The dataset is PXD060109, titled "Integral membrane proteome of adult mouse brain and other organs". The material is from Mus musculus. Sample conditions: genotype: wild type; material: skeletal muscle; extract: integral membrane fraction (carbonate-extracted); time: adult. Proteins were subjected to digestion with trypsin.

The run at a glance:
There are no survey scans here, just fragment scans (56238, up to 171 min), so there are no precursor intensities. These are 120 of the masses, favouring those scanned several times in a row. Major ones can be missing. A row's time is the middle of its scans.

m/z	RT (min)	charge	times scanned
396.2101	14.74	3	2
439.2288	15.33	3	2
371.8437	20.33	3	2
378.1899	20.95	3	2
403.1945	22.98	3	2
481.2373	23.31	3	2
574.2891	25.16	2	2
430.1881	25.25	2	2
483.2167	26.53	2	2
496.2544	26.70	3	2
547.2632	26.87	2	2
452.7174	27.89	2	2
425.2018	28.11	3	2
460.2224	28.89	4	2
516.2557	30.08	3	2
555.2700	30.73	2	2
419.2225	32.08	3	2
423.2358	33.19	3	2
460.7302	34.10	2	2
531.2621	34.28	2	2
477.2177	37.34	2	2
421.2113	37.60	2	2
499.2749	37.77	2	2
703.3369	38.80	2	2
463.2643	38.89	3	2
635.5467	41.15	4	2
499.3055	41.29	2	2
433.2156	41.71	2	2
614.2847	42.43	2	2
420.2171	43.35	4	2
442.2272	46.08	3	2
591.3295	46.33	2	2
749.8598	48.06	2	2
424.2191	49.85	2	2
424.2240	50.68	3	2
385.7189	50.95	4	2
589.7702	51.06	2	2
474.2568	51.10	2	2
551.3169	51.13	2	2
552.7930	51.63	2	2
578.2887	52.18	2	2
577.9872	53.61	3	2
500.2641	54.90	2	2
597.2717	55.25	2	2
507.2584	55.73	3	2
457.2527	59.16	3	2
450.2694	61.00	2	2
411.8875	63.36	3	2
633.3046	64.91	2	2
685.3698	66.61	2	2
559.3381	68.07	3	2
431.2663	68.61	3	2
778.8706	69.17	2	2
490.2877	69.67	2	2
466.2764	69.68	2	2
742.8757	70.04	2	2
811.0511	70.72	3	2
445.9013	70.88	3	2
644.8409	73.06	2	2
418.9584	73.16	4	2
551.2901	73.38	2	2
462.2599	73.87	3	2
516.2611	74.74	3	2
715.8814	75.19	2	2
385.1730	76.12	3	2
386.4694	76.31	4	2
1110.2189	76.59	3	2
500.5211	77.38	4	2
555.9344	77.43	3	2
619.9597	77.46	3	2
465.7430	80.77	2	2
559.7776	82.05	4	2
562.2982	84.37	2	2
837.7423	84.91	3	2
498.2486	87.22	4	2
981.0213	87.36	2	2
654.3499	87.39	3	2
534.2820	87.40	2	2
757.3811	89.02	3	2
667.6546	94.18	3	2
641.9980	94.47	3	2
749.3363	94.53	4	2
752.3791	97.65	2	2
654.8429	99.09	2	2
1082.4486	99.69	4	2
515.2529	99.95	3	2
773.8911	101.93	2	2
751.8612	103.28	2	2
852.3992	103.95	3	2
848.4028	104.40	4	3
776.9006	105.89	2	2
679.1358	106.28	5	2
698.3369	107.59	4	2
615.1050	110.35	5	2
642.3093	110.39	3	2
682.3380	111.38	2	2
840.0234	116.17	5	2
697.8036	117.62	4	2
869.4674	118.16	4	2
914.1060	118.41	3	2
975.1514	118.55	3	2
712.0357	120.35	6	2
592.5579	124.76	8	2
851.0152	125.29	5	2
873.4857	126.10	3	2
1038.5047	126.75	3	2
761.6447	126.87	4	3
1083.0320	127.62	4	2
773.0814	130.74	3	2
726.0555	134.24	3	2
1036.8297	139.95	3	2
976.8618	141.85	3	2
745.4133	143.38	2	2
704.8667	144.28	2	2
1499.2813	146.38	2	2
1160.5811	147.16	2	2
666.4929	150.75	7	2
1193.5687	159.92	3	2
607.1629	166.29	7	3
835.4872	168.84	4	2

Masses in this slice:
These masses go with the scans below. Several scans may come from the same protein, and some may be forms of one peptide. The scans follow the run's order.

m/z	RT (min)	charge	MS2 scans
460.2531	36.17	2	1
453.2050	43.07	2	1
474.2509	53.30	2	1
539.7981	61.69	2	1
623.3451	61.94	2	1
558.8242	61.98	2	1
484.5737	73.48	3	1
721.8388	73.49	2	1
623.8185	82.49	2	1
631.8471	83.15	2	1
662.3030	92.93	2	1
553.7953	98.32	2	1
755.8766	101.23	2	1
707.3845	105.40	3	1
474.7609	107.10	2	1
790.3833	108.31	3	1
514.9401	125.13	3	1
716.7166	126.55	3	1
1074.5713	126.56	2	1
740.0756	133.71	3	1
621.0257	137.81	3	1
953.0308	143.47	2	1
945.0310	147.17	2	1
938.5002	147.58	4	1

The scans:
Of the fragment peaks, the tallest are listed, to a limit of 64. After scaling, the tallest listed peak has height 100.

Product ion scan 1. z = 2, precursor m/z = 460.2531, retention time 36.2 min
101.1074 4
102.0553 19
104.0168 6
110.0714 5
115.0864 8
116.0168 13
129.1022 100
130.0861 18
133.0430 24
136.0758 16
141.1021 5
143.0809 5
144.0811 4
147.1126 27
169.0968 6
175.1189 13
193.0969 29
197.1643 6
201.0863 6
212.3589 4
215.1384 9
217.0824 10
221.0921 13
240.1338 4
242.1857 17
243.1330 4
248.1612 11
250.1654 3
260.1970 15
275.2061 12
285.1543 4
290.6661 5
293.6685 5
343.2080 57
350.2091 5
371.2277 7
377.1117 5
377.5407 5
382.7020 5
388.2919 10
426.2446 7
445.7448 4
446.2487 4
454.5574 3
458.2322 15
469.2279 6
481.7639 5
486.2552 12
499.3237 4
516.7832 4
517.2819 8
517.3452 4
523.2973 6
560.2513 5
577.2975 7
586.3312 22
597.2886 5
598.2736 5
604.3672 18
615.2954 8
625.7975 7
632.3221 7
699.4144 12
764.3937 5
Explained peaks:
y(3)	343.21
a(2)	193.10
y(5)	586.33
Imm-Y	136.08
y(4)	458.23
b(2)	221.09
y(1)	175.12
y(6)	699.41
b(5)	577.30
y(6)++	350.21
y(5)++	293.67
Imm-K	101.11
y(5)-NH3++	285.15
Assignment: GYLKDPAR
Chance of being right: 0.98
Apparently also in the isolation window: KLEDEC[Carbamidomethyl]SELKK [z=3] - y(1) 147.11, b(2) 242.19, y(2) 275.21, b(3) 371.23, y(3) 388.29, b(4) 486.26, y(5) 604.37, b(5) 615.30, y(6) 764.39

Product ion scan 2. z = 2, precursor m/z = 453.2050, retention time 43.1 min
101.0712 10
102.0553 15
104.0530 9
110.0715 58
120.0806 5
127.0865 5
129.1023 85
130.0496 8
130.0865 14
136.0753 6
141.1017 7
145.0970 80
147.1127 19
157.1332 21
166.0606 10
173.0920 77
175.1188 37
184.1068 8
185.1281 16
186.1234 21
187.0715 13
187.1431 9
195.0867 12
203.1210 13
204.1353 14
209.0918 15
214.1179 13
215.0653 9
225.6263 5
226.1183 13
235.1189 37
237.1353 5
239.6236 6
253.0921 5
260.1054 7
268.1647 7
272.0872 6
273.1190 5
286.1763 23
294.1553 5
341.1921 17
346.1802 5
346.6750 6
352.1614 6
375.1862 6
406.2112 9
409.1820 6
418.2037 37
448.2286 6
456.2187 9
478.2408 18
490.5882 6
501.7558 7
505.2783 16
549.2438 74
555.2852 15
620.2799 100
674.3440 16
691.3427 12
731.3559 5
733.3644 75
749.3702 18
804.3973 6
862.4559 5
Explained peaks:
y(1)-H2O	129.10
y(1)	147.11
y(4)	505.28
Imm-E	102.06
y(1)-NH3	130.09
a(2)	187.07
y(6)	691.34
y(3)	406.21
b(2)	215.07
b(3)	272.09
Assignment: [Formyl]-GEGEVC[Carbamidomethyl]VK
Chance of being right: 0.35

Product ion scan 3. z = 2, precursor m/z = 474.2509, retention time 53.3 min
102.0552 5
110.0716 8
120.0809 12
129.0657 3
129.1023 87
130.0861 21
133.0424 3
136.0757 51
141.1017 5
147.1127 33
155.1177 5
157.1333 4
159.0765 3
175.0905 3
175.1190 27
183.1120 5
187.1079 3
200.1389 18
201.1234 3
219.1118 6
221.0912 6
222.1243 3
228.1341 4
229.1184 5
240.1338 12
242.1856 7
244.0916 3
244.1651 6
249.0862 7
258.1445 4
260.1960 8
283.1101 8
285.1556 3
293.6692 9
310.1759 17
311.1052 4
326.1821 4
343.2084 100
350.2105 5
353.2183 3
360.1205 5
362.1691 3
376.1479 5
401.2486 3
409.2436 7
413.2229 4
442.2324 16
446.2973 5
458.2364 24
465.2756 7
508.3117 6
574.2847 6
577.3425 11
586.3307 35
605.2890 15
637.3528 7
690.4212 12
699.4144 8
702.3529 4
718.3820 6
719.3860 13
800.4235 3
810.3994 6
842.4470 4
Against scan 1, this peptide measures about 28.00 Da heavier. Shared peaks include scan 1's y(1), y(3), y(4), y(5), y(5)++, y(6) and y(6)++. Moved by the same mass: scan 1's b(2) to 249.09, b(5) to 605.29.
Explained peaks:
y(3)	343.21
Imm-Y	136.08
y(5)	586.33
y(1)	175.12
y(4)	458.24
b(5)	605.29
y(5)++	293.67
y(6)	699.41
int(LK)	242.19
b(2)	249.09
a(2)	221.09
y(6)++	350.21
y(3)-NH3	326.18
b(3)	362.17
y(5)-NH3++	285.16
Assignment: [Formyl]-GYLKDPAR
Chance of being right: 0.80

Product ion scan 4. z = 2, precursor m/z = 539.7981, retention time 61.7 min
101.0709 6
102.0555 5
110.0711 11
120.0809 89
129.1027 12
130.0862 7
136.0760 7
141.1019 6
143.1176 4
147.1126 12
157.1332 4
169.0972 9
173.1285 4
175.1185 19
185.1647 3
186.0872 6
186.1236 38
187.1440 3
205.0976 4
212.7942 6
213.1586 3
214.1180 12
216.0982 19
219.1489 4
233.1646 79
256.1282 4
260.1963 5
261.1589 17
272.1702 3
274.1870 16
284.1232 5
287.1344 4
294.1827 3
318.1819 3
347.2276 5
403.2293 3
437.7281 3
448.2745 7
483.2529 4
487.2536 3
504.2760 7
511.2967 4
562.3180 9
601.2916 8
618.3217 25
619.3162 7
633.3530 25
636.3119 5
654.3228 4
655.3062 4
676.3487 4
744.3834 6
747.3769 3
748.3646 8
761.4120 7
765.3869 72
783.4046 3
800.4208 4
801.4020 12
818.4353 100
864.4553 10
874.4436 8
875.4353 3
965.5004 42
Explained peaks:
y(8)	818.44
Imm-F	120.08
a(2)	233.16
y(9)	965.50
y(6)	633.35
int(NT)	216.10
b(2)	261.16
y(1)-H2O	129.10
y(1)	147.11
y(5)	562.32
y(4)	448.27
y(1)-NH3	130.09
y(7)	761.41
y(7)-NH3	744.38
int(GQ)	186.09
Imm-Q	101.07
y(2)	260.20
y(3)	347.23
y(9)++	483.25
y(8)-H2O	800.42
int(ANT)	287.13
int(FG)	205.10
b(3)	318.18
Assignment: IFGQANTSLK
Chance of being right: 0.99

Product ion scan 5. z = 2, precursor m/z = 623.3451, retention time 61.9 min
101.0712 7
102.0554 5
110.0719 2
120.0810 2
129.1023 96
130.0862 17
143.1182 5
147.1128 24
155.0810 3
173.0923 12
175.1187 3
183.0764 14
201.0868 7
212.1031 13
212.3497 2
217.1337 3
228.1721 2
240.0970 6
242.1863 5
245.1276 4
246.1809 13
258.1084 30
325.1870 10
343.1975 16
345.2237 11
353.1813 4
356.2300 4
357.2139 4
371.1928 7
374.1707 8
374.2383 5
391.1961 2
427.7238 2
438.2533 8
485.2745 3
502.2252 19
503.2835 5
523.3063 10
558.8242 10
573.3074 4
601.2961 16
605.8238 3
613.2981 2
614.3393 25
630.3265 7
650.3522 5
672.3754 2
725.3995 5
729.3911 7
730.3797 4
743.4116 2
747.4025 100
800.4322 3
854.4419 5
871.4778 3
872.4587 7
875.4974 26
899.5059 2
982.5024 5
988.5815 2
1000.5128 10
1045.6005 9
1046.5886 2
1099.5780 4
Explained peaks:
y(6)	747.40
y(1)-H2O	129.10
b(3)	258.11
y(7)	875.50
precursor-H2O++	614.34
y(1)	147.11
y(1)-NH3	130.09
int(PFEQV)	601.30
a(4)	343.20
b(2)-H2O	183.08
y(2)	246.18
a(2)	173.09
y(10)++	558.82
y(9)++	523.31
b(9)	1000.51
y(9)	1045.60
int(PFE)	374.17
y(7)++	438.25
y(6)-H2O	729.39
b(2)	201.09
b(8)	872.46
Imm-Q	101.07
b(4)	371.19
b(3)-H2O	240.10
y(3)	374.24
b(8)-H2O	854.44
a(1)	102.06
b(9)-H2O	982.50
y(5)	650.35
int(LK)	242.19
y(4)	503.28
b(7)-H2O	725.40
y(3)-H2O	356.23
y(3)-NH3	357.21
b(4)-H2O	353.18
y(6)-NH3	730.38
b(10)	1099.58
int(PF)	245.13
int(PF-CO)	217.13
y(4)-H2O	485.27
b(7)	743.41
b(8)-H2O++	427.72
Imm-F	120.08
y(8)	988.58
y(2)-H2O	228.17
Assignment: EAGLKPFEQVK
Chance of being right: 0.99

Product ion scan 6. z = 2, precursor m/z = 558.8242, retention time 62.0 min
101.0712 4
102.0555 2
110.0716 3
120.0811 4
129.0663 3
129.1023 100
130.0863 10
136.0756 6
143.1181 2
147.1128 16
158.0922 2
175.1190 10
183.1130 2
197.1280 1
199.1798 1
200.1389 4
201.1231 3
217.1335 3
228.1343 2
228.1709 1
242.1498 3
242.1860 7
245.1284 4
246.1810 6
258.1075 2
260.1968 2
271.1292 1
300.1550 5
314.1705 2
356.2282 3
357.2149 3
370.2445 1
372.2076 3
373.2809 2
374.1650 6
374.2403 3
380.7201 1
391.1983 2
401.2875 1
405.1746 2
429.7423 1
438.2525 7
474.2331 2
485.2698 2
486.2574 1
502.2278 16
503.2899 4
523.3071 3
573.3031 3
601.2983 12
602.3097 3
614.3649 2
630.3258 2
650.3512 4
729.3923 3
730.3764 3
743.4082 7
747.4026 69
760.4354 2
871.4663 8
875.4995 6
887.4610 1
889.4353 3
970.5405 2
Against scan 5, the neutral mass is about 129.04 Da lighter. Shared peaks include scan 5's y(1), y(2), y(3), y(5), y(6), y(7), y(7)++ and y(9)++. Shifted by that mass: scan 5's b(3) to 129.07 (b(2) here), b(4) to 242.15 (b(3) here), b(7) to 614.36 (b(6) here), b(8) to 743.41 (b(7) here), b(9) to 871.47 (b(8) here).
Explained peaks:
y(1)-H2O	129.10
y(6)	747.40
int(PFEQ)	502.23
y(1)	147.11
int(PFEQV)	601.30
y(1)-NH3	130.09
b(8)	871.47
int(LK)	242.19
y(7)++	438.25
b(7)	743.41
y(7)	875.50
y(2)	246.18
int(PF)	245.13
int(QV-CO)	200.14
y(5)	650.35
a(2)	101.07
Imm-F	120.08
y(6)-H2O	729.39
y(3)-NH3	357.21
y(6)-NH3	730.38
y(3)-H2O	356.23
b(7)++	372.21
b(2)	129.07
y(3)	374.24
int(PF-CO)	217.13
y(9)++	523.31
b(3)	242.15
int(QV)	228.13
b(9)	970.54
Imm-E	102.06
int(FEQ)	405.17
int(EQ)	258.11
y(4)-H2O	485.27
b(6)	614.36
y(7)-NH3++	429.74
b(4)	370.24
y(4)-NH3	486.26
y(2)-H2O	228.17
Assignment: AGLKPFEQVK
Chance of being right: 0.99

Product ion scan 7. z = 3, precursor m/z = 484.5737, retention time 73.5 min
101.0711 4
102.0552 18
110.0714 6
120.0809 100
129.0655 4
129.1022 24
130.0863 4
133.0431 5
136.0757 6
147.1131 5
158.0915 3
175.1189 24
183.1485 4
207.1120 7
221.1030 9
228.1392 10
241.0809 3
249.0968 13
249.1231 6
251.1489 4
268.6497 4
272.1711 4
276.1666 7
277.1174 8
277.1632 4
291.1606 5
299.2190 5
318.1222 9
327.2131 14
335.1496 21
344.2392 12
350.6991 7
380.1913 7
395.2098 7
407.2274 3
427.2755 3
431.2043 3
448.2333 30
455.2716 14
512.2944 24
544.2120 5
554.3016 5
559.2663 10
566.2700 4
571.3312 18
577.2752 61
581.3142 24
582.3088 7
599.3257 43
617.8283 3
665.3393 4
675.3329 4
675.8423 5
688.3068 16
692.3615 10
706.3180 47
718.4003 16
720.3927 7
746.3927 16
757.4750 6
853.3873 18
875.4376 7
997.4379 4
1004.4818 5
Explained peaks:
Imm-F	120.08
y(4)	577.28
y(5)	706.32
b(6)	599.33
y(3)	448.23
b(6)-H2O	581.31
b(5)	512.29
y(1)	175.12
y(2)	335.15
y(6)	853.39
Imm-E	102.06
a(6)	571.33
y(5)-H2O	688.31
b(7)	746.39
a(7)	718.40
b(3)	327.21
b(4)	455.27
b(4)++	228.14
y(4)-H2O	559.27
y(2)-NH3	318.12
int(FE)	277.12
b(8)	875.44
int(FE-CO)	249.12
Imm-C(cam)	133.04
b(6)-H2O++	291.16
a(3)	299.22
b(9)	1004.48
y(8)	997.44
Imm-Q	101.07
y(1)-NH3	158.09
a(4)	427.28
y(3)-NH3	431.20
Assignment: RGLQGSFEELC[Carbamidomethyl]R
Chance of being right: 0.99
Apparently also in the isolation window: IHEWVPPSTPYK [z=3] - y(1) 147.11, b(2) 251.15, b(3) 380.19, y(3) 407.23, b(4) 566.27, b(5) 665.34, y(6) 692.36

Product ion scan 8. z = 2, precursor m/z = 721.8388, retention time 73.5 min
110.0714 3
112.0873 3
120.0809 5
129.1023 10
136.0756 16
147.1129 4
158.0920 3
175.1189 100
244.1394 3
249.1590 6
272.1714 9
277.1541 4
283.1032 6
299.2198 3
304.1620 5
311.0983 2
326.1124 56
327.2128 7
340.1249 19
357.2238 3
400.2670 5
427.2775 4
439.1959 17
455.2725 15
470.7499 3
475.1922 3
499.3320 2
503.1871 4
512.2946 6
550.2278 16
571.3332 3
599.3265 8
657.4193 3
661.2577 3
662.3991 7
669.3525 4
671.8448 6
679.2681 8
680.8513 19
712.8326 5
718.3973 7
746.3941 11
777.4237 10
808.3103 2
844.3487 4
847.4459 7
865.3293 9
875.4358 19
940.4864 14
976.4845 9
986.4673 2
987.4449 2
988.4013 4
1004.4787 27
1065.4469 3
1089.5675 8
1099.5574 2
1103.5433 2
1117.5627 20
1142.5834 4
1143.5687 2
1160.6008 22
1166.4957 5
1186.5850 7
Against scan 7, this peptide measures about 9.04 Da lighter. Recurring here: that scan's b(3), b(4), b(5), b(6), b(7), b(8), b(9) and y(1). Shifted by that mass: that scan's y(2) to 326.11, y(3) to 439.20, y(6) to 844.35, y(8) to 988.40.
Explained peaks:
y(1)	175.12
y(2)	326.11
b(9)	1004.48
b(10)	1117.56
b(8)	875.44
y(3)	439.20
y(4)-H2O	550.23
b(4)	455.27
b(7)	746.39
a(9)	976.48
b(6)	599.33
a(10)	1089.57
y(5)-H2O	679.27
a(7)	718.40
b(3)	327.21
a(8)	847.45
b(5)	512.29
Imm-F	120.08
precursor-H2O++	712.83
a(4)	427.28
y(8)	988.40
y(6)	844.35
a(3)	299.22
y(1)-NH3	158.09
a(6)	571.33
Imm-R-NH3	112.09
b(9)-NH3	987.44
b(9)-H2O	986.47
b(10)-H2O	1099.56
Assignment: RGLQGSFEELC[Trioxidation]R
Chance of being right: 0.90

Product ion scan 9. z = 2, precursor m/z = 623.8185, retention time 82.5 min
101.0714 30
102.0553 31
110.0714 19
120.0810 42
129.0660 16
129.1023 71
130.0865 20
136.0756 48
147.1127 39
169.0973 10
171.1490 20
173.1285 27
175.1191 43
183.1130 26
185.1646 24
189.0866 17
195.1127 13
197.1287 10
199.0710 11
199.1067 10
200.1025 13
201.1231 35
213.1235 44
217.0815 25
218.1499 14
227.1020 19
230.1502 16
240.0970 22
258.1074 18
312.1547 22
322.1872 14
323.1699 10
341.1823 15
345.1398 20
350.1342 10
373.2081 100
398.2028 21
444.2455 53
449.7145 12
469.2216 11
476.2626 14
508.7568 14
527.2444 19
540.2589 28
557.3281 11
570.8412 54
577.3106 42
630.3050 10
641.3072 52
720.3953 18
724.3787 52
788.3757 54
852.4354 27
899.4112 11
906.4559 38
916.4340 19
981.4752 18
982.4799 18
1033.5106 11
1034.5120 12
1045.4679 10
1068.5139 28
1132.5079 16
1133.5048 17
Explained peaks:
y(3)	373.21
y(1)-H2O	129.10
y(4)	444.25
Imm-Y	136.08
b(2)	213.12
y(1)	147.11
y(8)	906.46
Imm-E	102.06
Imm-Q	101.07
b(4)	398.20
y(1)-NH3	130.09
b(5)	527.24
y(6)	720.40
b(3)	341.18
y(9)-H2O++	508.76
b(2)-H2O	195.11
y(9)	1034.51
y(5)	557.33
b(3)-H2O	323.17
int(GEY)	350.13
Assignment: [Formyl]-LAQGEYIAPEK
Chance of being right: 0.90

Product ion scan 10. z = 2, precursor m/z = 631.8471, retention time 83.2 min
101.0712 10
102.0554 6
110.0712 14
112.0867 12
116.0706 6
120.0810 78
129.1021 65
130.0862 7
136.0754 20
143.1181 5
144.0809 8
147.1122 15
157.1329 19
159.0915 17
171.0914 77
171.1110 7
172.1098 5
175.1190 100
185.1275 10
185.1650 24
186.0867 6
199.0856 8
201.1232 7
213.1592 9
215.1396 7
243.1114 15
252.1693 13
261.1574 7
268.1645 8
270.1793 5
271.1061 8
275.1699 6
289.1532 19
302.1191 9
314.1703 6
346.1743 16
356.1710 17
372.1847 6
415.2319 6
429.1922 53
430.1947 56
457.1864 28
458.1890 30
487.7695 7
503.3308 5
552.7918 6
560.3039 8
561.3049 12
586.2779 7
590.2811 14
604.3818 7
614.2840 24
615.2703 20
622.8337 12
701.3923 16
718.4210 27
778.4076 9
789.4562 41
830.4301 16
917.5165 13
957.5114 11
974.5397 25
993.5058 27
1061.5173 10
Explained peaks:
y(1)	175.12
Imm-F	120.08
y(7)	789.46
y(6)	718.42
y(9)	974.54
b(2)	289.15
b(3)	346.17
y(6)-NH3	701.39
y(8)	917.52
y(10)++	561.30
precursor-H2O++	622.83
Imm-R-NH3	112.09
y(9)-NH3	957.51
Imm-Q	101.07
y(9)++	487.77
y(5)	604.38
a(2)	261.16
y(10)-NH3++	552.79
y(4)	503.33
Assignment: [Formyl]-IFGQANTSLKR
Chance of being right: 0.85

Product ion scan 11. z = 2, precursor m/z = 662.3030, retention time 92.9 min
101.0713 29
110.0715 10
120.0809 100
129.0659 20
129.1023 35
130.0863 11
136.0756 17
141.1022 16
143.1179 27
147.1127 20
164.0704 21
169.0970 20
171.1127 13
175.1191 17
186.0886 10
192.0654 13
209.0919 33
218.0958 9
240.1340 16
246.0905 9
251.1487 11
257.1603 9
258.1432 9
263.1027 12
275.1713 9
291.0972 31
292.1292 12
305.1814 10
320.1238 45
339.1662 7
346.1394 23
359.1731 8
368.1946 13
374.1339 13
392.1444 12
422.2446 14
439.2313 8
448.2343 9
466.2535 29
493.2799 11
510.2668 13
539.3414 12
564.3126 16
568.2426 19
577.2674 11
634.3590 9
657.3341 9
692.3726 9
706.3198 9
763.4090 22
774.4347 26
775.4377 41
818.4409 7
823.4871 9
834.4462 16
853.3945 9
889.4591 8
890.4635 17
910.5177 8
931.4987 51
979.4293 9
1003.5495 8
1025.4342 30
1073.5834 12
Against scan 7, the neutral mass is about 128.11 Da lighter. Recurring here: that scan's y(1), y(3), y(5) and y(6).
Explained peaks:
Imm-F	120.08
int(GS[Formyl]F)	320.12
y(8)	1025.43
Imm-Q	101.07
a(2)	143.12
y(9)-H2O++	568.24
y(1)	175.12
b(2)	171.11
int(S[Formyl]FE-H2O)	374.13
int(S[Formyl]FE)	392.14
y(6)	853.39
y(3)	448.23
y(5)	706.32
b(4)-NH3	339.17
Assignment: GLQGS[Formyl]FEELC[Carbamidomethyl]R
Chance of being right: 0.75

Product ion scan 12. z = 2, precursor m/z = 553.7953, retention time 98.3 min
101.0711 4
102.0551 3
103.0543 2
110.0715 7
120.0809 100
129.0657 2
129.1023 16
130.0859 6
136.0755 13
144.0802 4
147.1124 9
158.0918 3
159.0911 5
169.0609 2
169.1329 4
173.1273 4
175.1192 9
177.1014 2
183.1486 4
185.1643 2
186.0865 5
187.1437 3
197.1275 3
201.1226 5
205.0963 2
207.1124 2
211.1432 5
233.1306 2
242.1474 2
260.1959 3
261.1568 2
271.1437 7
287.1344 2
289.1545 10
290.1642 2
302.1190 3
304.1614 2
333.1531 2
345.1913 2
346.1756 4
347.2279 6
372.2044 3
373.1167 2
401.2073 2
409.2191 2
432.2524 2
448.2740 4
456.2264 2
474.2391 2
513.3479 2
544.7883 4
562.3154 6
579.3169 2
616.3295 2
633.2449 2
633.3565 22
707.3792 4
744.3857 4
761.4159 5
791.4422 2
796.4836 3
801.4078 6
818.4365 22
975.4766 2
Against scan 4, the neutral mass is about 27.99 Da heavier. Recurring here: scan 4's y(1), y(2), y(3), y(4), y(5), y(6), y(7) and y(8). Shifted by that mass: that scan's b(2) to 289.15, b(3) to 346.18.
Explained peaks:
Imm-F	120.08
y(8)	818.44
y(6)	633.36
y(1)-H2O	129.10
b(2)	289.15
y(1)	147.11
b(2)-H2O	271.14
y(8)-NH3	801.41
y(5)	562.32
y(3)	347.23
y(1)-NH3	130.09
int(GQ)	186.09
y(7)	761.42
int(SL)	201.12
b(3)	346.18
int(SL-CO)	173.13
Imm-Q	101.07
precursor-H2O++	544.79
y(7)-NH3	744.39
y(4)	448.27
y(2)	260.20
y(7)-H2O++	372.20
int(GQ-CO)	158.09
int(FGQ)	333.15
int(FG)	205.10
b(4)-H2O	456.23
y(6)-NH3	616.33
int(ANT)	287.13
a(2)	261.16
b(4)	474.24
int(FG-CO)	177.10
y(8)-NH3++	401.21
Assignment: [Formyl]-IFGQANTSLK
Chance of being right: 0.80

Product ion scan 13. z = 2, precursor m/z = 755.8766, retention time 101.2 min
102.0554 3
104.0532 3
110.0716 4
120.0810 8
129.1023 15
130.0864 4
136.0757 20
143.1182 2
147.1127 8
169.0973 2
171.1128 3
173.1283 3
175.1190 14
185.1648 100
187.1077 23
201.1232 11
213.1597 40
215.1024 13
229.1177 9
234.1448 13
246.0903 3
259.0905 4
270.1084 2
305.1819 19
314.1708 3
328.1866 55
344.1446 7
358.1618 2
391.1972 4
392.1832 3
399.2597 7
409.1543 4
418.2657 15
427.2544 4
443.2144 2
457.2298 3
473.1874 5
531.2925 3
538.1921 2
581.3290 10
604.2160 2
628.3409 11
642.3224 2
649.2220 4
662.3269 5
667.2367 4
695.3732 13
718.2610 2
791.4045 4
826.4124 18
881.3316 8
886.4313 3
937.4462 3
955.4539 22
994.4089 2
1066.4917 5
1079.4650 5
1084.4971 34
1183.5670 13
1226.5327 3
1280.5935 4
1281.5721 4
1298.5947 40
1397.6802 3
Explained peaks:
a(2)	185.16
b(3)	328.19
y(11)	1298.59
b(2)	213.16
y(9)	1084.50
int(VD-CO)	187.11
y(8)	955.45
Imm-Y	136.08
y(3)	305.18
y(7)	826.41
y(4)	418.27
y(1)-H2O	129.10
int(VD)	215.10
y(10)	1183.57
y(6)	695.37
y(2)	234.14
int(VE-CO)	201.12
y(5)	581.33
int(VE)	229.12
y(1)	147.11
a(4)	399.26
int(DVE)	344.14
int(DVEE)	473.19
y(9)-H2O	1066.49
int(NYL)	391.20
int(EE)	259.09
y(11)-H2O	1280.59
int(MNY)	409.15
y(1)-NH3	130.09
y(11)-NH3	1281.57
b(4)	427.25
y(8)-H2O	937.45
int(MN)	246.09
Imm-E	102.06
int(VDV)	314.17
Imm-M	104.05
int(VDVE)	443.21
int(VEE)	358.16
Assignment: LVDVEEMNYLASK
Chance of being right: 0.99

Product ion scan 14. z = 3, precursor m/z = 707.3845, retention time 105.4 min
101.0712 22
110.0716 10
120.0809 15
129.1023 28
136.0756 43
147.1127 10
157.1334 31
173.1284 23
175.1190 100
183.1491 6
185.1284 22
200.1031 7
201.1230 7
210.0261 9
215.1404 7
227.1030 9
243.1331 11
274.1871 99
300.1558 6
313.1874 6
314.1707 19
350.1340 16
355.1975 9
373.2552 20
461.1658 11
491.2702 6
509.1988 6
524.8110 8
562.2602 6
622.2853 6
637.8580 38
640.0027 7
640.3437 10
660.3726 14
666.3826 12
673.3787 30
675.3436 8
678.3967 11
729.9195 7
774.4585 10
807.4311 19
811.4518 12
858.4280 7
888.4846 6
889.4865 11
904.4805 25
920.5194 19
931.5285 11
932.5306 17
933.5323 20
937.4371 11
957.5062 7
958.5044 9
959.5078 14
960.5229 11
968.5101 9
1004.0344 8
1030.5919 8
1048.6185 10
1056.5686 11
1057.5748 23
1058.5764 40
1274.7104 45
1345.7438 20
Explained peaks:
y(1)	175.12
y(10)	1274.71
Imm-Y	136.08
y(10)++	637.86
a(2)	157.13
y(11)++	673.38
y(15)++	904.48
Imm-Q	101.07
b(2)	185.13
y(11)	1345.74
y(6)	807.43
y(7)	920.52
int(GEY)	350.13
y(16)-H2O++	959.51
y(13)++	811.45
y(5)	678.40
int(IE)	243.13
y(8)	1048.62
y(16)++	968.51
int(PE)	227.10
int(PEK)	355.20
y(8)++	524.81
y(17)++	1004.03
int(AQ)	200.10
int(IE-CO)	215.14
y(12)++	729.92
b(3)	313.19
Assignment: LAQGEYIAPEKIENIYLR
Chance of being right: 0.99

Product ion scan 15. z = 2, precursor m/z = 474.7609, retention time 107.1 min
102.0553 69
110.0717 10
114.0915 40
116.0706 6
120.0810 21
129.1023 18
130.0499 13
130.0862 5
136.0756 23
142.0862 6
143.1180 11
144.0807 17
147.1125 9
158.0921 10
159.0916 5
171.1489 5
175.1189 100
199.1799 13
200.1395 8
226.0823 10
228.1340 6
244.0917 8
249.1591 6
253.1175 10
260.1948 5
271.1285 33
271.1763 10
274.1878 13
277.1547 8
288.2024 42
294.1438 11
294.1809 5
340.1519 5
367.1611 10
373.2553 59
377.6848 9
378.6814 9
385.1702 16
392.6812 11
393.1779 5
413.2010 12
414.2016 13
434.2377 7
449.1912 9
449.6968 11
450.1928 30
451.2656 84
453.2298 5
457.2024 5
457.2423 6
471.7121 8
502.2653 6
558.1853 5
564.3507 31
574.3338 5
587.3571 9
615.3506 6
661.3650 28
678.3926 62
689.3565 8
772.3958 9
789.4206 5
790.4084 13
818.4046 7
Explained peaks:
y(1)	175.12
y(3)	451.27
Imm-E	102.06
y(5)	678.39
y(2)	288.20
a(1)	114.09
b(2)	271.13
y(4)	564.35
y(5)-NH3	661.37
Imm-Y	136.08
b(3)	385.17
y(6)-NH3	790.41
int(EN-H2O)	226.08
y(1)-NH3	158.09
b(3)-H2O	367.16
y(2)-NH3	271.18
b(2)-H2O	253.12
int(NI-CO)	200.14
int(IY)	277.15
int(EN)	244.09
y(3)-NH3	434.24
int(IY-CO)	249.16
int(NI)	228.13
b(1)	142.09
y(6)-H2O	789.42
Assignment: [Formyl]-IENIYLR
Chance of being right: 0.90

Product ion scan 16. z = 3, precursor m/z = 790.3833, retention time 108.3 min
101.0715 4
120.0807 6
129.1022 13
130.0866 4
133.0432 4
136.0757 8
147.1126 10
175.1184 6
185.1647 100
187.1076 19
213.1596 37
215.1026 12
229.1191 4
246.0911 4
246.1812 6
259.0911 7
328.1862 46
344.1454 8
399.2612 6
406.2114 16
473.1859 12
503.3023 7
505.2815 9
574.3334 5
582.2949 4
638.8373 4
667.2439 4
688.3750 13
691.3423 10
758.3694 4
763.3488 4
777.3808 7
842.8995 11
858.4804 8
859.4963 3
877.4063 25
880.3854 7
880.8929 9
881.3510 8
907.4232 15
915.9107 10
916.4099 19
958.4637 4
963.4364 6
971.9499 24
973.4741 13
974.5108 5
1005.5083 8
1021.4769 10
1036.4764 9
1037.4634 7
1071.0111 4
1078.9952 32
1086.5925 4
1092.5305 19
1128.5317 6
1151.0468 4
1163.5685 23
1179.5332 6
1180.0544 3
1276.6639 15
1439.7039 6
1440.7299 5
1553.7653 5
Against scan 13, this peptide measures about 858.39 Da heavier. Shared peaks include that scan's b(2), b(3) and y(1). Shifted by that mass: scan 13's y(2) to 1092.53 (y(10) here), y(3) to 1163.57 (y(11) here), y(4) to 1276.66 (y(12) here), y(5) to 1439.70 (y(13) here), y(6) to 1553.77 (y(14) here).
Explained peaks:
a(2)	185.16
b(3)	328.19
b(2)	213.16
y(19)++	1079.00
y(8)	877.41
y(17)++	971.95
y(11)	1163.57
int(VD-CO)	187.11
y(10)	1092.53
y(3)	406.21
y(12)	1276.66
y(16)++	907.42
y(1)-H2O	129.10
b(18)-H2O++	973.47
int(VD)	215.10
int(DVEE)	473.19
y(15)++	842.90
y(6)	691.34
y(18)++	1021.48
y(1)	147.11
y(4)	505.28
int(DVE)	344.15
y(9)	1005.51
Imm-Y	136.08
y(14)++	777.38
int(EE)	259.09
y(2)	246.18
y(13)	1439.70
y(20)++	1128.53
y(17)-NH3++	963.44
y(14)	1553.77
y(11)++	582.29
int(MN)	246.09
y(1)-NH3	130.09
y(12)++	638.84
Imm-C(cam)	133.04
int(VE)	229.12
Assignment: LVDVEEMNYLASKGEGEVC[Carbamidomethyl]VK
Chance of being right: 0.99

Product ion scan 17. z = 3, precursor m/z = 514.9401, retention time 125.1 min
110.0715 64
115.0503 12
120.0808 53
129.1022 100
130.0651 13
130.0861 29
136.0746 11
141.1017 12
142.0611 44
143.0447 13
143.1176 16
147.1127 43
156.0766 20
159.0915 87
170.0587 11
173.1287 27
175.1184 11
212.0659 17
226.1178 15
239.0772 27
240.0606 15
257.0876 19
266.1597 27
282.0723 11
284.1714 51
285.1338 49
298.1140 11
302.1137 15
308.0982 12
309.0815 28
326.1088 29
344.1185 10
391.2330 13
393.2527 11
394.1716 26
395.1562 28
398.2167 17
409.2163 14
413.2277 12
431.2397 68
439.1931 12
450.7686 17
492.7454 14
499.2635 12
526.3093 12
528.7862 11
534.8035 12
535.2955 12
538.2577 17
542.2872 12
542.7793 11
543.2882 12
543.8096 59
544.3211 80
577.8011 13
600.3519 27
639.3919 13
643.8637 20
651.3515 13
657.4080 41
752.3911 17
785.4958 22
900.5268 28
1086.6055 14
Explained peaks:
y(1)-H2O	129.10
Imm-W	159.09
y(4)	544.32
y(3)	431.24
Imm-H	110.07
y(8)++	543.81
Imm-F	120.08
y(2)	284.17
int(FH)	285.13
y(1)	147.11
y(5)	657.41
y(1)-NH3	130.09
b(3)-H2O	326.11
y(7)	900.53
b(2)-H2O	239.08
y(2)-H2O	266.16
y(9)++	600.35
y(6)	785.50
y(10)++	643.86
b(2)	257.09
y(7)++	450.77
int(IFH)	398.22
b(2)-NH3	240.06
int(WD)	302.11
y(8)	1086.61
b(1)	143.04
int(LWDK)	543.29
y(8)-NH3++	535.30
b(4)-H2O	439.19
y(3)-H2O	413.23
a(1)	115.05
y(8)-H2O++	534.80
y(4)-H2O	526.31
y(6)++	393.25
b(3)	344.12
Assignment: [Formyl]-NNSLWDKLIFHK
Chance of being right: 0.90

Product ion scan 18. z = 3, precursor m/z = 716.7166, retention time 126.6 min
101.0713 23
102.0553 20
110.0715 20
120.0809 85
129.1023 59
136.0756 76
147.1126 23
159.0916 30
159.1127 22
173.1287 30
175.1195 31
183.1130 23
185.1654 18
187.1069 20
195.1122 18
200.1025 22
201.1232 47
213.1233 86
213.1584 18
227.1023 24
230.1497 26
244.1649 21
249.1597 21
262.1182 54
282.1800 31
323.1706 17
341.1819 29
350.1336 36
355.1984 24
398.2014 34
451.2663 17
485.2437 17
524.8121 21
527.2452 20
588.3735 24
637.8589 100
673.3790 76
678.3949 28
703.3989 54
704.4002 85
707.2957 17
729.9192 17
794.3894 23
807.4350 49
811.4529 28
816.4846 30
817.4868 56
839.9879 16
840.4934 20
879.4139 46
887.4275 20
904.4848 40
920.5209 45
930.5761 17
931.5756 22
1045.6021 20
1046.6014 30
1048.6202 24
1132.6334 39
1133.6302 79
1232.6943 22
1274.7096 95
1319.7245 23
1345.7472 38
Against scan 14, the neutral mass is about 28.00 Da heavier. Shared peaks include that scan's y(8)++, y(10), y(10)++, y(11), y(11)++, y(12)++, y(13)++ and y(15)++. Shifted by that mass: scan 14's b(2) to 213.12, b(3) to 341.18.
Explained peaks:
y(10)++	637.86
y(10)	1274.71
b(2)	213.12
Imm-Y	136.08
y(11)++	673.38
y(6)	807.44
y(7)	920.52
y(15)++	904.48
y(11)	1345.75
int(GEY)	350.13
b(4)	398.20
y(1)	175.12
int(IAP)	282.18
b(3)	341.18
y(5)	678.39
y(13)++	811.45
int(PEK)	355.20
y(8)	1048.62
Imm-Q	101.07
y(8)++	524.81
b(5)	527.25
Imm-E	102.06
b(2)-H2O	195.11
b(3)-H2O	323.17
y(3)	451.27
y(12)++	729.92
Assignment: [Formyl]-LAQGEYIAPEKIENIYLR
Chance of being right: 0.85

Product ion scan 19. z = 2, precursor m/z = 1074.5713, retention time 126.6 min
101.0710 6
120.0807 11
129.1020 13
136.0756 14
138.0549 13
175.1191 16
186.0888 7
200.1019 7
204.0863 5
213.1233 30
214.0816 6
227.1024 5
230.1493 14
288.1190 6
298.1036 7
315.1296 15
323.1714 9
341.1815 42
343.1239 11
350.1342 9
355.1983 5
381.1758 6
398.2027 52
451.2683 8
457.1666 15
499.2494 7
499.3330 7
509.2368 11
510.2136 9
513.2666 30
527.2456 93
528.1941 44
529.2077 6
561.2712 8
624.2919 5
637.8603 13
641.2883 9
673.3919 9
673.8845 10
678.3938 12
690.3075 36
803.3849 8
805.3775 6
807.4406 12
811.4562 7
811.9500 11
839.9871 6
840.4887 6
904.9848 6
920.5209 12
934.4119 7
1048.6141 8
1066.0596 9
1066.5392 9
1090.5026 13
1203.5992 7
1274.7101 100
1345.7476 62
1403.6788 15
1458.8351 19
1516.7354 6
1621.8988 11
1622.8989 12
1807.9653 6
The same neutral mass as scan 18, at another charge and at about the same time. The peaks in common include scan 18's y(5), y(6), y(7), y(8), y(10), y(10)++, y(11) and y(13)++.
Explained peaks:
y(10)	1274.71
b(5)	527.25
y(11)	1345.75
b(4)	398.20
b(3)	341.18
b(6)	690.31
b(2)	213.12
y(12)	1458.84
y(1)	175.12
int(QGE)	315.13
Imm-Y	136.08
y(10)++	637.86
y(13) iso1	1622.90
y(7)	920.52
y(6)	807.44
y(5)	678.39
y(13)	1621.90
b(5)-H2O	509.24
b(5)-NH3	510.21
precursor-NH3++	1066.06
int(GEY)	350.13
b(3)-H2O	323.17
y(3)	451.27
b(7)	803.38
y(8)	1048.61
int(QG)	186.09
y(13)++	811.46
int(AQ)	200.10
a(5)	499.25
y(15)	1807.97
b(4)-NH3	381.18
Imm-Q	101.07
int(PEK)	355.20
int(PE)	227.10
Assignment: [Formyl]-LAQGEYIAPEKIENIYLR
Chance of being right: 0.90

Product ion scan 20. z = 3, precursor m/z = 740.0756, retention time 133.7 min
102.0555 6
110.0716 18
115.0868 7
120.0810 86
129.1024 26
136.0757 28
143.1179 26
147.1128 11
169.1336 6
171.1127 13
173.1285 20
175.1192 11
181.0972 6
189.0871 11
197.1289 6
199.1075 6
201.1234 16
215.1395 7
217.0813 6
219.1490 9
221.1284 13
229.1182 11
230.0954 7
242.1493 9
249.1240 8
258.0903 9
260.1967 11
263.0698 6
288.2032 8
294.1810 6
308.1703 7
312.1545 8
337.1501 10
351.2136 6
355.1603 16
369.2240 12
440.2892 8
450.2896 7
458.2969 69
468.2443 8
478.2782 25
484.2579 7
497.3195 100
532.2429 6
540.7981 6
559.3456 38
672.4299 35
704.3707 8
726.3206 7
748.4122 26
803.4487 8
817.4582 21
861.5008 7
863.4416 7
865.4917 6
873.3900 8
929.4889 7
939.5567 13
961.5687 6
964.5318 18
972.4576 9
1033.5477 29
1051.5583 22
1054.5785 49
Explained peaks:
Imm-F	120.08
y(4)	458.30
y(10)	1054.58
y(5)	559.35
y(6)	672.43
b(10)-H2O	1033.55
y(1)-H2O	129.10
a(2)	143.12
b(5)	478.28
b(10)	1051.56
b(8)	817.46
int(SI-CO)	173.13
Imm-H	110.07
b(9)	964.53
int(SI)	201.12
y(9)	939.56
b(2)	171.11
y(1)	147.11
y(2)	260.20
int(ID)	229.12
b(3)	242.15
y(4)-H2O	440.29
b(7)	704.37
b(18)++	929.49
int(LT)	215.14
int(AVH)	308.17
int(TP)	199.11
Imm-E	102.06
int(TP-H2O)	181.10
int(LT-H2O)	197.13
Assignment: GIAVHPELFSIDN[Ammonia-loss]GLLTPTLK
Chance of being right: 0.70

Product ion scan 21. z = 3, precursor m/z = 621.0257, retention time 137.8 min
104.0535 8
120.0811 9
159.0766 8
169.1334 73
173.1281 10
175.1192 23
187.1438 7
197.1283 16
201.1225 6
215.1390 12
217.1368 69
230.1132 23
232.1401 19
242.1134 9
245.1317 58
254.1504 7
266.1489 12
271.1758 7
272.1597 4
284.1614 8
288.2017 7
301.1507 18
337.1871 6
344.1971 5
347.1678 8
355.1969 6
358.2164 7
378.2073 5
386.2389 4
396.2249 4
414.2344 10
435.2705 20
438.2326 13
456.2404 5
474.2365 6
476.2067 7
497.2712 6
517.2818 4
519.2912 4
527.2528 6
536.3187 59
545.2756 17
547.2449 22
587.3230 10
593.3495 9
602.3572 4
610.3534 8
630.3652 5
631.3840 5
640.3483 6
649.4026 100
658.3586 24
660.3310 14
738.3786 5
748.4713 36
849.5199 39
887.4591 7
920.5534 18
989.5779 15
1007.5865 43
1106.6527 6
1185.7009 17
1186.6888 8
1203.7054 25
Explained peaks:
y(5)	649.40
int(PV-CO)	169.13
a(2)	217.14
y(4)	536.32
b(2)	245.13
y(9)	1007.59
y(7)	849.52
y(6)	748.47
y(11)	1203.71
b(7)	658.36
int(TGA)	230.11
y(1)	175.12
y(3)	435.27
y(8)	920.55
int(TGAA)	301.15
y(11)-H2O	1185.70
int(PV)	197.13
y(9)-H2O	989.58
int(IT)	215.14
int(PVS-H2O)	266.15
b(6)	587.32
int(TV-CO)	173.13
Imm-F	120.08
y(11)-H2O++	593.35
Imm-M	104.05
y(11)-NH3	1186.69
int(TG)	159.08
int(PVS)	284.16
y(2)	288.20
y(2)-NH3	271.18
int(IT-CO)	187.14
int(ITG-H2O)	254.15
b(3)	358.22
y(10)	1106.65
int(TV)	201.12
int(APVS)	355.20
b(7)-H2O	640.35
a(7)	630.37
int(ITG)	272.16
y(11)++	602.36
y(4)-NH3	519.29
Assignment: LMITGAAPVSATVLTFLR
Chance of being right: 0.99

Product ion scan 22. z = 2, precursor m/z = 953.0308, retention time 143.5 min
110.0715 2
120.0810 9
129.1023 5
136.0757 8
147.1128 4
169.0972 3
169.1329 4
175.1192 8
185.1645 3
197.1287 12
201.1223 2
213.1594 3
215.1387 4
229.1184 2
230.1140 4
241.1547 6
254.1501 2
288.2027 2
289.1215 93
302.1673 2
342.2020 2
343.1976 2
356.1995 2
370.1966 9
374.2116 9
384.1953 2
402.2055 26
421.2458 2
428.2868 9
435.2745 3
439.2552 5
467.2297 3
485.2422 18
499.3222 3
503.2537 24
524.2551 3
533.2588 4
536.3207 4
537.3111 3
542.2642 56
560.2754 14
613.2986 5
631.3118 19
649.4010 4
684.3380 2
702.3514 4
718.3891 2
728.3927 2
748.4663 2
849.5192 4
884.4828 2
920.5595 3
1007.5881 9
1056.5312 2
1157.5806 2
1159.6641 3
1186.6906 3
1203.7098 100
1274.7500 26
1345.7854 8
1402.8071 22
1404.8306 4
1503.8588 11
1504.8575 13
Relative to scan 21, this peptide measures about 43.99 Da heavier. Recurring here: that scan's y(3), y(4), y(5), y(6), y(7), y(8), y(9) and y(11). Moved by the same mass: scan 21's b(2) to 289.12, b(3) to 402.21, b(6) to 631.31, b(7) to 702.35.
Explained peaks:
y(11)	1203.71
b(2)	289.12
b(5)-H2O	542.26
y(12)	1274.75
b(3)	402.21
b(4)	503.25
y(14)	1402.81
b(6)	631.31
b(4)-H2O	485.24
b(5)	560.28
y(15) iso1	1504.86
int(PV)	197.13
y(15)	1503.86
Imm-F	120.08
y(9)	1007.59
a(3)	374.21
y(1)	175.12
y(13)	1345.79
b(4)-CH4SO	439.26
b(6)-H2O	613.30
int(IT)	215.14
y(4)	536.32
b(7)	702.35
y(5)	649.40
y(7)	849.52
int(PV-CO)	169.13
int(TGA)	230.11
y(3)	435.27
int(VL-CO)	185.16
int(VL)	213.16
y(11)-NH3	1186.69
y(8)	920.56
int(AP)	169.10
b(11)	1056.53
y(2)	288.20
y(6)	748.47
b(3)-H2O	384.20
b(12)	1157.58
int(TV)	201.12
b(7)-H2O	684.34
int(ITGA)	343.20
Assignment: [Formyl]-LM[Oxidation]ITGAAPVSATVLTFLR
Chance of being right: 0.90

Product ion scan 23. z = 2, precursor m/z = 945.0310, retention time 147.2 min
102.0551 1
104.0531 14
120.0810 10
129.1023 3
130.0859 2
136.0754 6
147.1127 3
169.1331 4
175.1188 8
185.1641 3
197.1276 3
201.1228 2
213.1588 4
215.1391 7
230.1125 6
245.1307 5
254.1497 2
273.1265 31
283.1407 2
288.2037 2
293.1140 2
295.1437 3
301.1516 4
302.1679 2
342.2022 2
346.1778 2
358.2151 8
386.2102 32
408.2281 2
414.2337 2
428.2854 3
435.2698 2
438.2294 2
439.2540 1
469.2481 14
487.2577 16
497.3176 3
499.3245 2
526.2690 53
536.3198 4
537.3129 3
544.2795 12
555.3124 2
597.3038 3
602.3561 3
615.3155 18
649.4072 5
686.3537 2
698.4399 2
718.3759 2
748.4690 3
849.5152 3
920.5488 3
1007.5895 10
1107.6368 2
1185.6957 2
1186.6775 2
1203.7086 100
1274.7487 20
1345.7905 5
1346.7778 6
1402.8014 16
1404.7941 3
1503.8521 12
Relative to scan 22, the neutral mass is about 16.00 Da lighter. The peaks in common include that scan's y(7), y(8), y(9), y(11), y(12), y(13), y(14) and y(15). Moved by the same mass: scan 22's b(2) to 273.13, b(3) to 386.21, b(4) to 487.26, b(5) to 544.28, b(6) to 615.32.
Explained peaks:
y(11)	1203.71
b(5)-H2O	526.27
b(3)	386.21
b(2)	273.13
y(12)	1274.75
b(6)	615.32
b(4)	487.26
y(14)	1402.80
Imm-M	104.05
b(4)-H2O	469.25
b(5)	544.28
y(15)	1503.85
y(9)	1007.59
Imm-F	120.08
y(1)	175.12
a(3)	358.22
int(IT)	215.14
int(TGA)	230.11
y(13)	1345.79
a(2)	245.13
y(5)	649.41
int(PV-CO)	169.13
int(TGAA)	301.15
y(4)	536.32
int(VL)	213.16
y(7)	849.52
y(11)++	602.36
int(VL-CO)	185.16
b(6)-H2O	597.30
y(8)	920.55
int(PV)	197.13
y(6)	748.47
b(7)	686.35
y(11)-H2O	1185.70
y(2)	288.20
y(3)	435.27
y(11)-NH3	1186.68
int(PVSATV)	555.31
int(MIT)	346.18
int(TV)	201.12
Assignment: [Formyl]-LMITGAAPVSATVLTFLR
Chance of being right: 0.90

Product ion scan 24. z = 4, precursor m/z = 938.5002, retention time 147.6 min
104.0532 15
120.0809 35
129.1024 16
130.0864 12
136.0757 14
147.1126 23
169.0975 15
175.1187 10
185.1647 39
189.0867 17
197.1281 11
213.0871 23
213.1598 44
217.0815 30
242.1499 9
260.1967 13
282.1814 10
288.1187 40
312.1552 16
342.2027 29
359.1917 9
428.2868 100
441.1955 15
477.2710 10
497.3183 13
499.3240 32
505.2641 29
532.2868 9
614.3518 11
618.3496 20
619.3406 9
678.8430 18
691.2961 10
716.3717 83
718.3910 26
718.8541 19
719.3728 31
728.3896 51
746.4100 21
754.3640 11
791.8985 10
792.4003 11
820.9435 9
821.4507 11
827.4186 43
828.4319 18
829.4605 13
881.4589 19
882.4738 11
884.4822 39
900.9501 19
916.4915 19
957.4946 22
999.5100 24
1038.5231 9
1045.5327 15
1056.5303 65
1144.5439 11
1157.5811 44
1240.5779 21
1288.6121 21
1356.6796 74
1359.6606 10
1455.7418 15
Explained peaks:
y(6)	716.37
y(12)	1356.68
b(16)++	827.42
b(3)	288.12
Imm-F	120.08
y(13)-H2O++	719.37
b(2)	217.08
y(1)	147.11
b(18)++	957.49
b(17)++	900.95
y(8)	916.49
b(14)-H2O++	718.85
y(12)++	678.84
a(2)	189.09
int(VPD)	312.16
y(1)-H2O	129.10
int(PDVE)	441.20
y(9)	1045.53
y(13)	1455.74
y(7)	829.46
y(1)-NH3	130.09
b(15)++ iso1	792.40
b(15)++	791.90
int(AVA)	242.15
y(4)	532.29
Assignment: SEAVAQVFVHGESLQAFLIAVVVPDVESLPSWAQK
Chance of being right: 0.90
Apparently also in the isolation window: IVEYLQSYDEITAMTGDGVNDAPALK [z=3] - b(2) 213.16, y(2) 260.20, b(3) 342.20, y(4) 428.29, y(5) 499.32, b(4) 505.26, y(6) 614.35, b(5) 618.35, y(7) 728.39, b(6) 746.41, y(9) 884.48, y(10) 999.51, y(11) 1056.53, y(12) 1157.58, b(10) 1240.58, y(13) 1288.61, y(14) 1359.66

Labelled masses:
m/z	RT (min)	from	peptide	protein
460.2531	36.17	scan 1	GYLKDPAR	Acsl1
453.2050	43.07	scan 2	[Formyl]-GEGEVC[Carbamidomethyl]VK (only a guess)	Acsl1, if the peptide is right
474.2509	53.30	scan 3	[Formyl]-GYLKDPAR (uncertain)	Acsl1, if the peptide is right
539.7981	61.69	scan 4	IFGQANTSLK	Acsl1
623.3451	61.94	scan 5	EAGLKPFEQVK	Acsl1
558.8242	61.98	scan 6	AGLKPFEQVK	Acsl1
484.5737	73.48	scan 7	RGLQGSFEELC[Carbamidomethyl]R	Acsl1
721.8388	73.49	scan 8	RGLQGSFEELC[Trioxidation]R	Acsl1
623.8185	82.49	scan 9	[Formyl]-LAQGEYIAPEK	Acsl1 (or a close relative)
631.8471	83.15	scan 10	[Formyl]-IFGQANTSLKR	Acsl1
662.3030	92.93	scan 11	GLQGS[Formyl]FEELC[Carbamidomethyl]R (uncertain)	Acsl1, if the peptide is right
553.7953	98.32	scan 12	[Formyl]-IFGQANTSLK (uncertain)	Acsl1, if the peptide is right
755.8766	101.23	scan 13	LVDVEEMNYLASK	Acsl1
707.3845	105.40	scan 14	LAQGEYIAPEKIENIYLR	Acsl1
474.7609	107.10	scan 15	[Formyl]-IENIYLR	Acsl1 (or a close relative)
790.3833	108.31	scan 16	LVDVEEMNYLASKGEGEVC[Carbamidomethyl]VK	Acsl1
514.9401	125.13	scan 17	[Formyl]-NNSLWDKLIFHK	Acsl1
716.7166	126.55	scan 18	[Formyl]-LAQGEYIAPEKIENIYLR	Acsl1
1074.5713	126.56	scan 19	[Formyl]-LAQGEYIAPEKIENIYLR	Acsl1
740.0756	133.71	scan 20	GIAVHPELFSIDN[Ammonia-loss]GLLTPTLK (uncertain)	Acsl1, if the peptide is right
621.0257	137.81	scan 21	LMITGAAPVSATVLTFLR	Acsl1
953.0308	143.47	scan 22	[Formyl]-LM[Oxidation]ITGAAPVSATVLTFLR	Acsl1
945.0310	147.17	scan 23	[Formyl]-LMITGAAPVSATVLTFLR	Acsl1
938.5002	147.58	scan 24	SEAVAQVFVHGESLQAFLIAVVVPDVESLPSWAQK	Acsl1

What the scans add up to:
- Scans 1, 4, 5, 6, 7, 8, 9, 10, 13, 14, 15, 16, 17, 18, 19, 21, 22, 23 and 24: 14 peptides of Long-chain-fatty-acid--CoA ligase 1 (Acsl1, P41216). These scans cover residues 378-388, 409-420, 431-448, 492-512, 519-526, 563-627 and 645-655 of its 699 residues. 2 of the peptides could also come from a close relative. Scans 2, 3, 11, 12 and 20 may belong here too.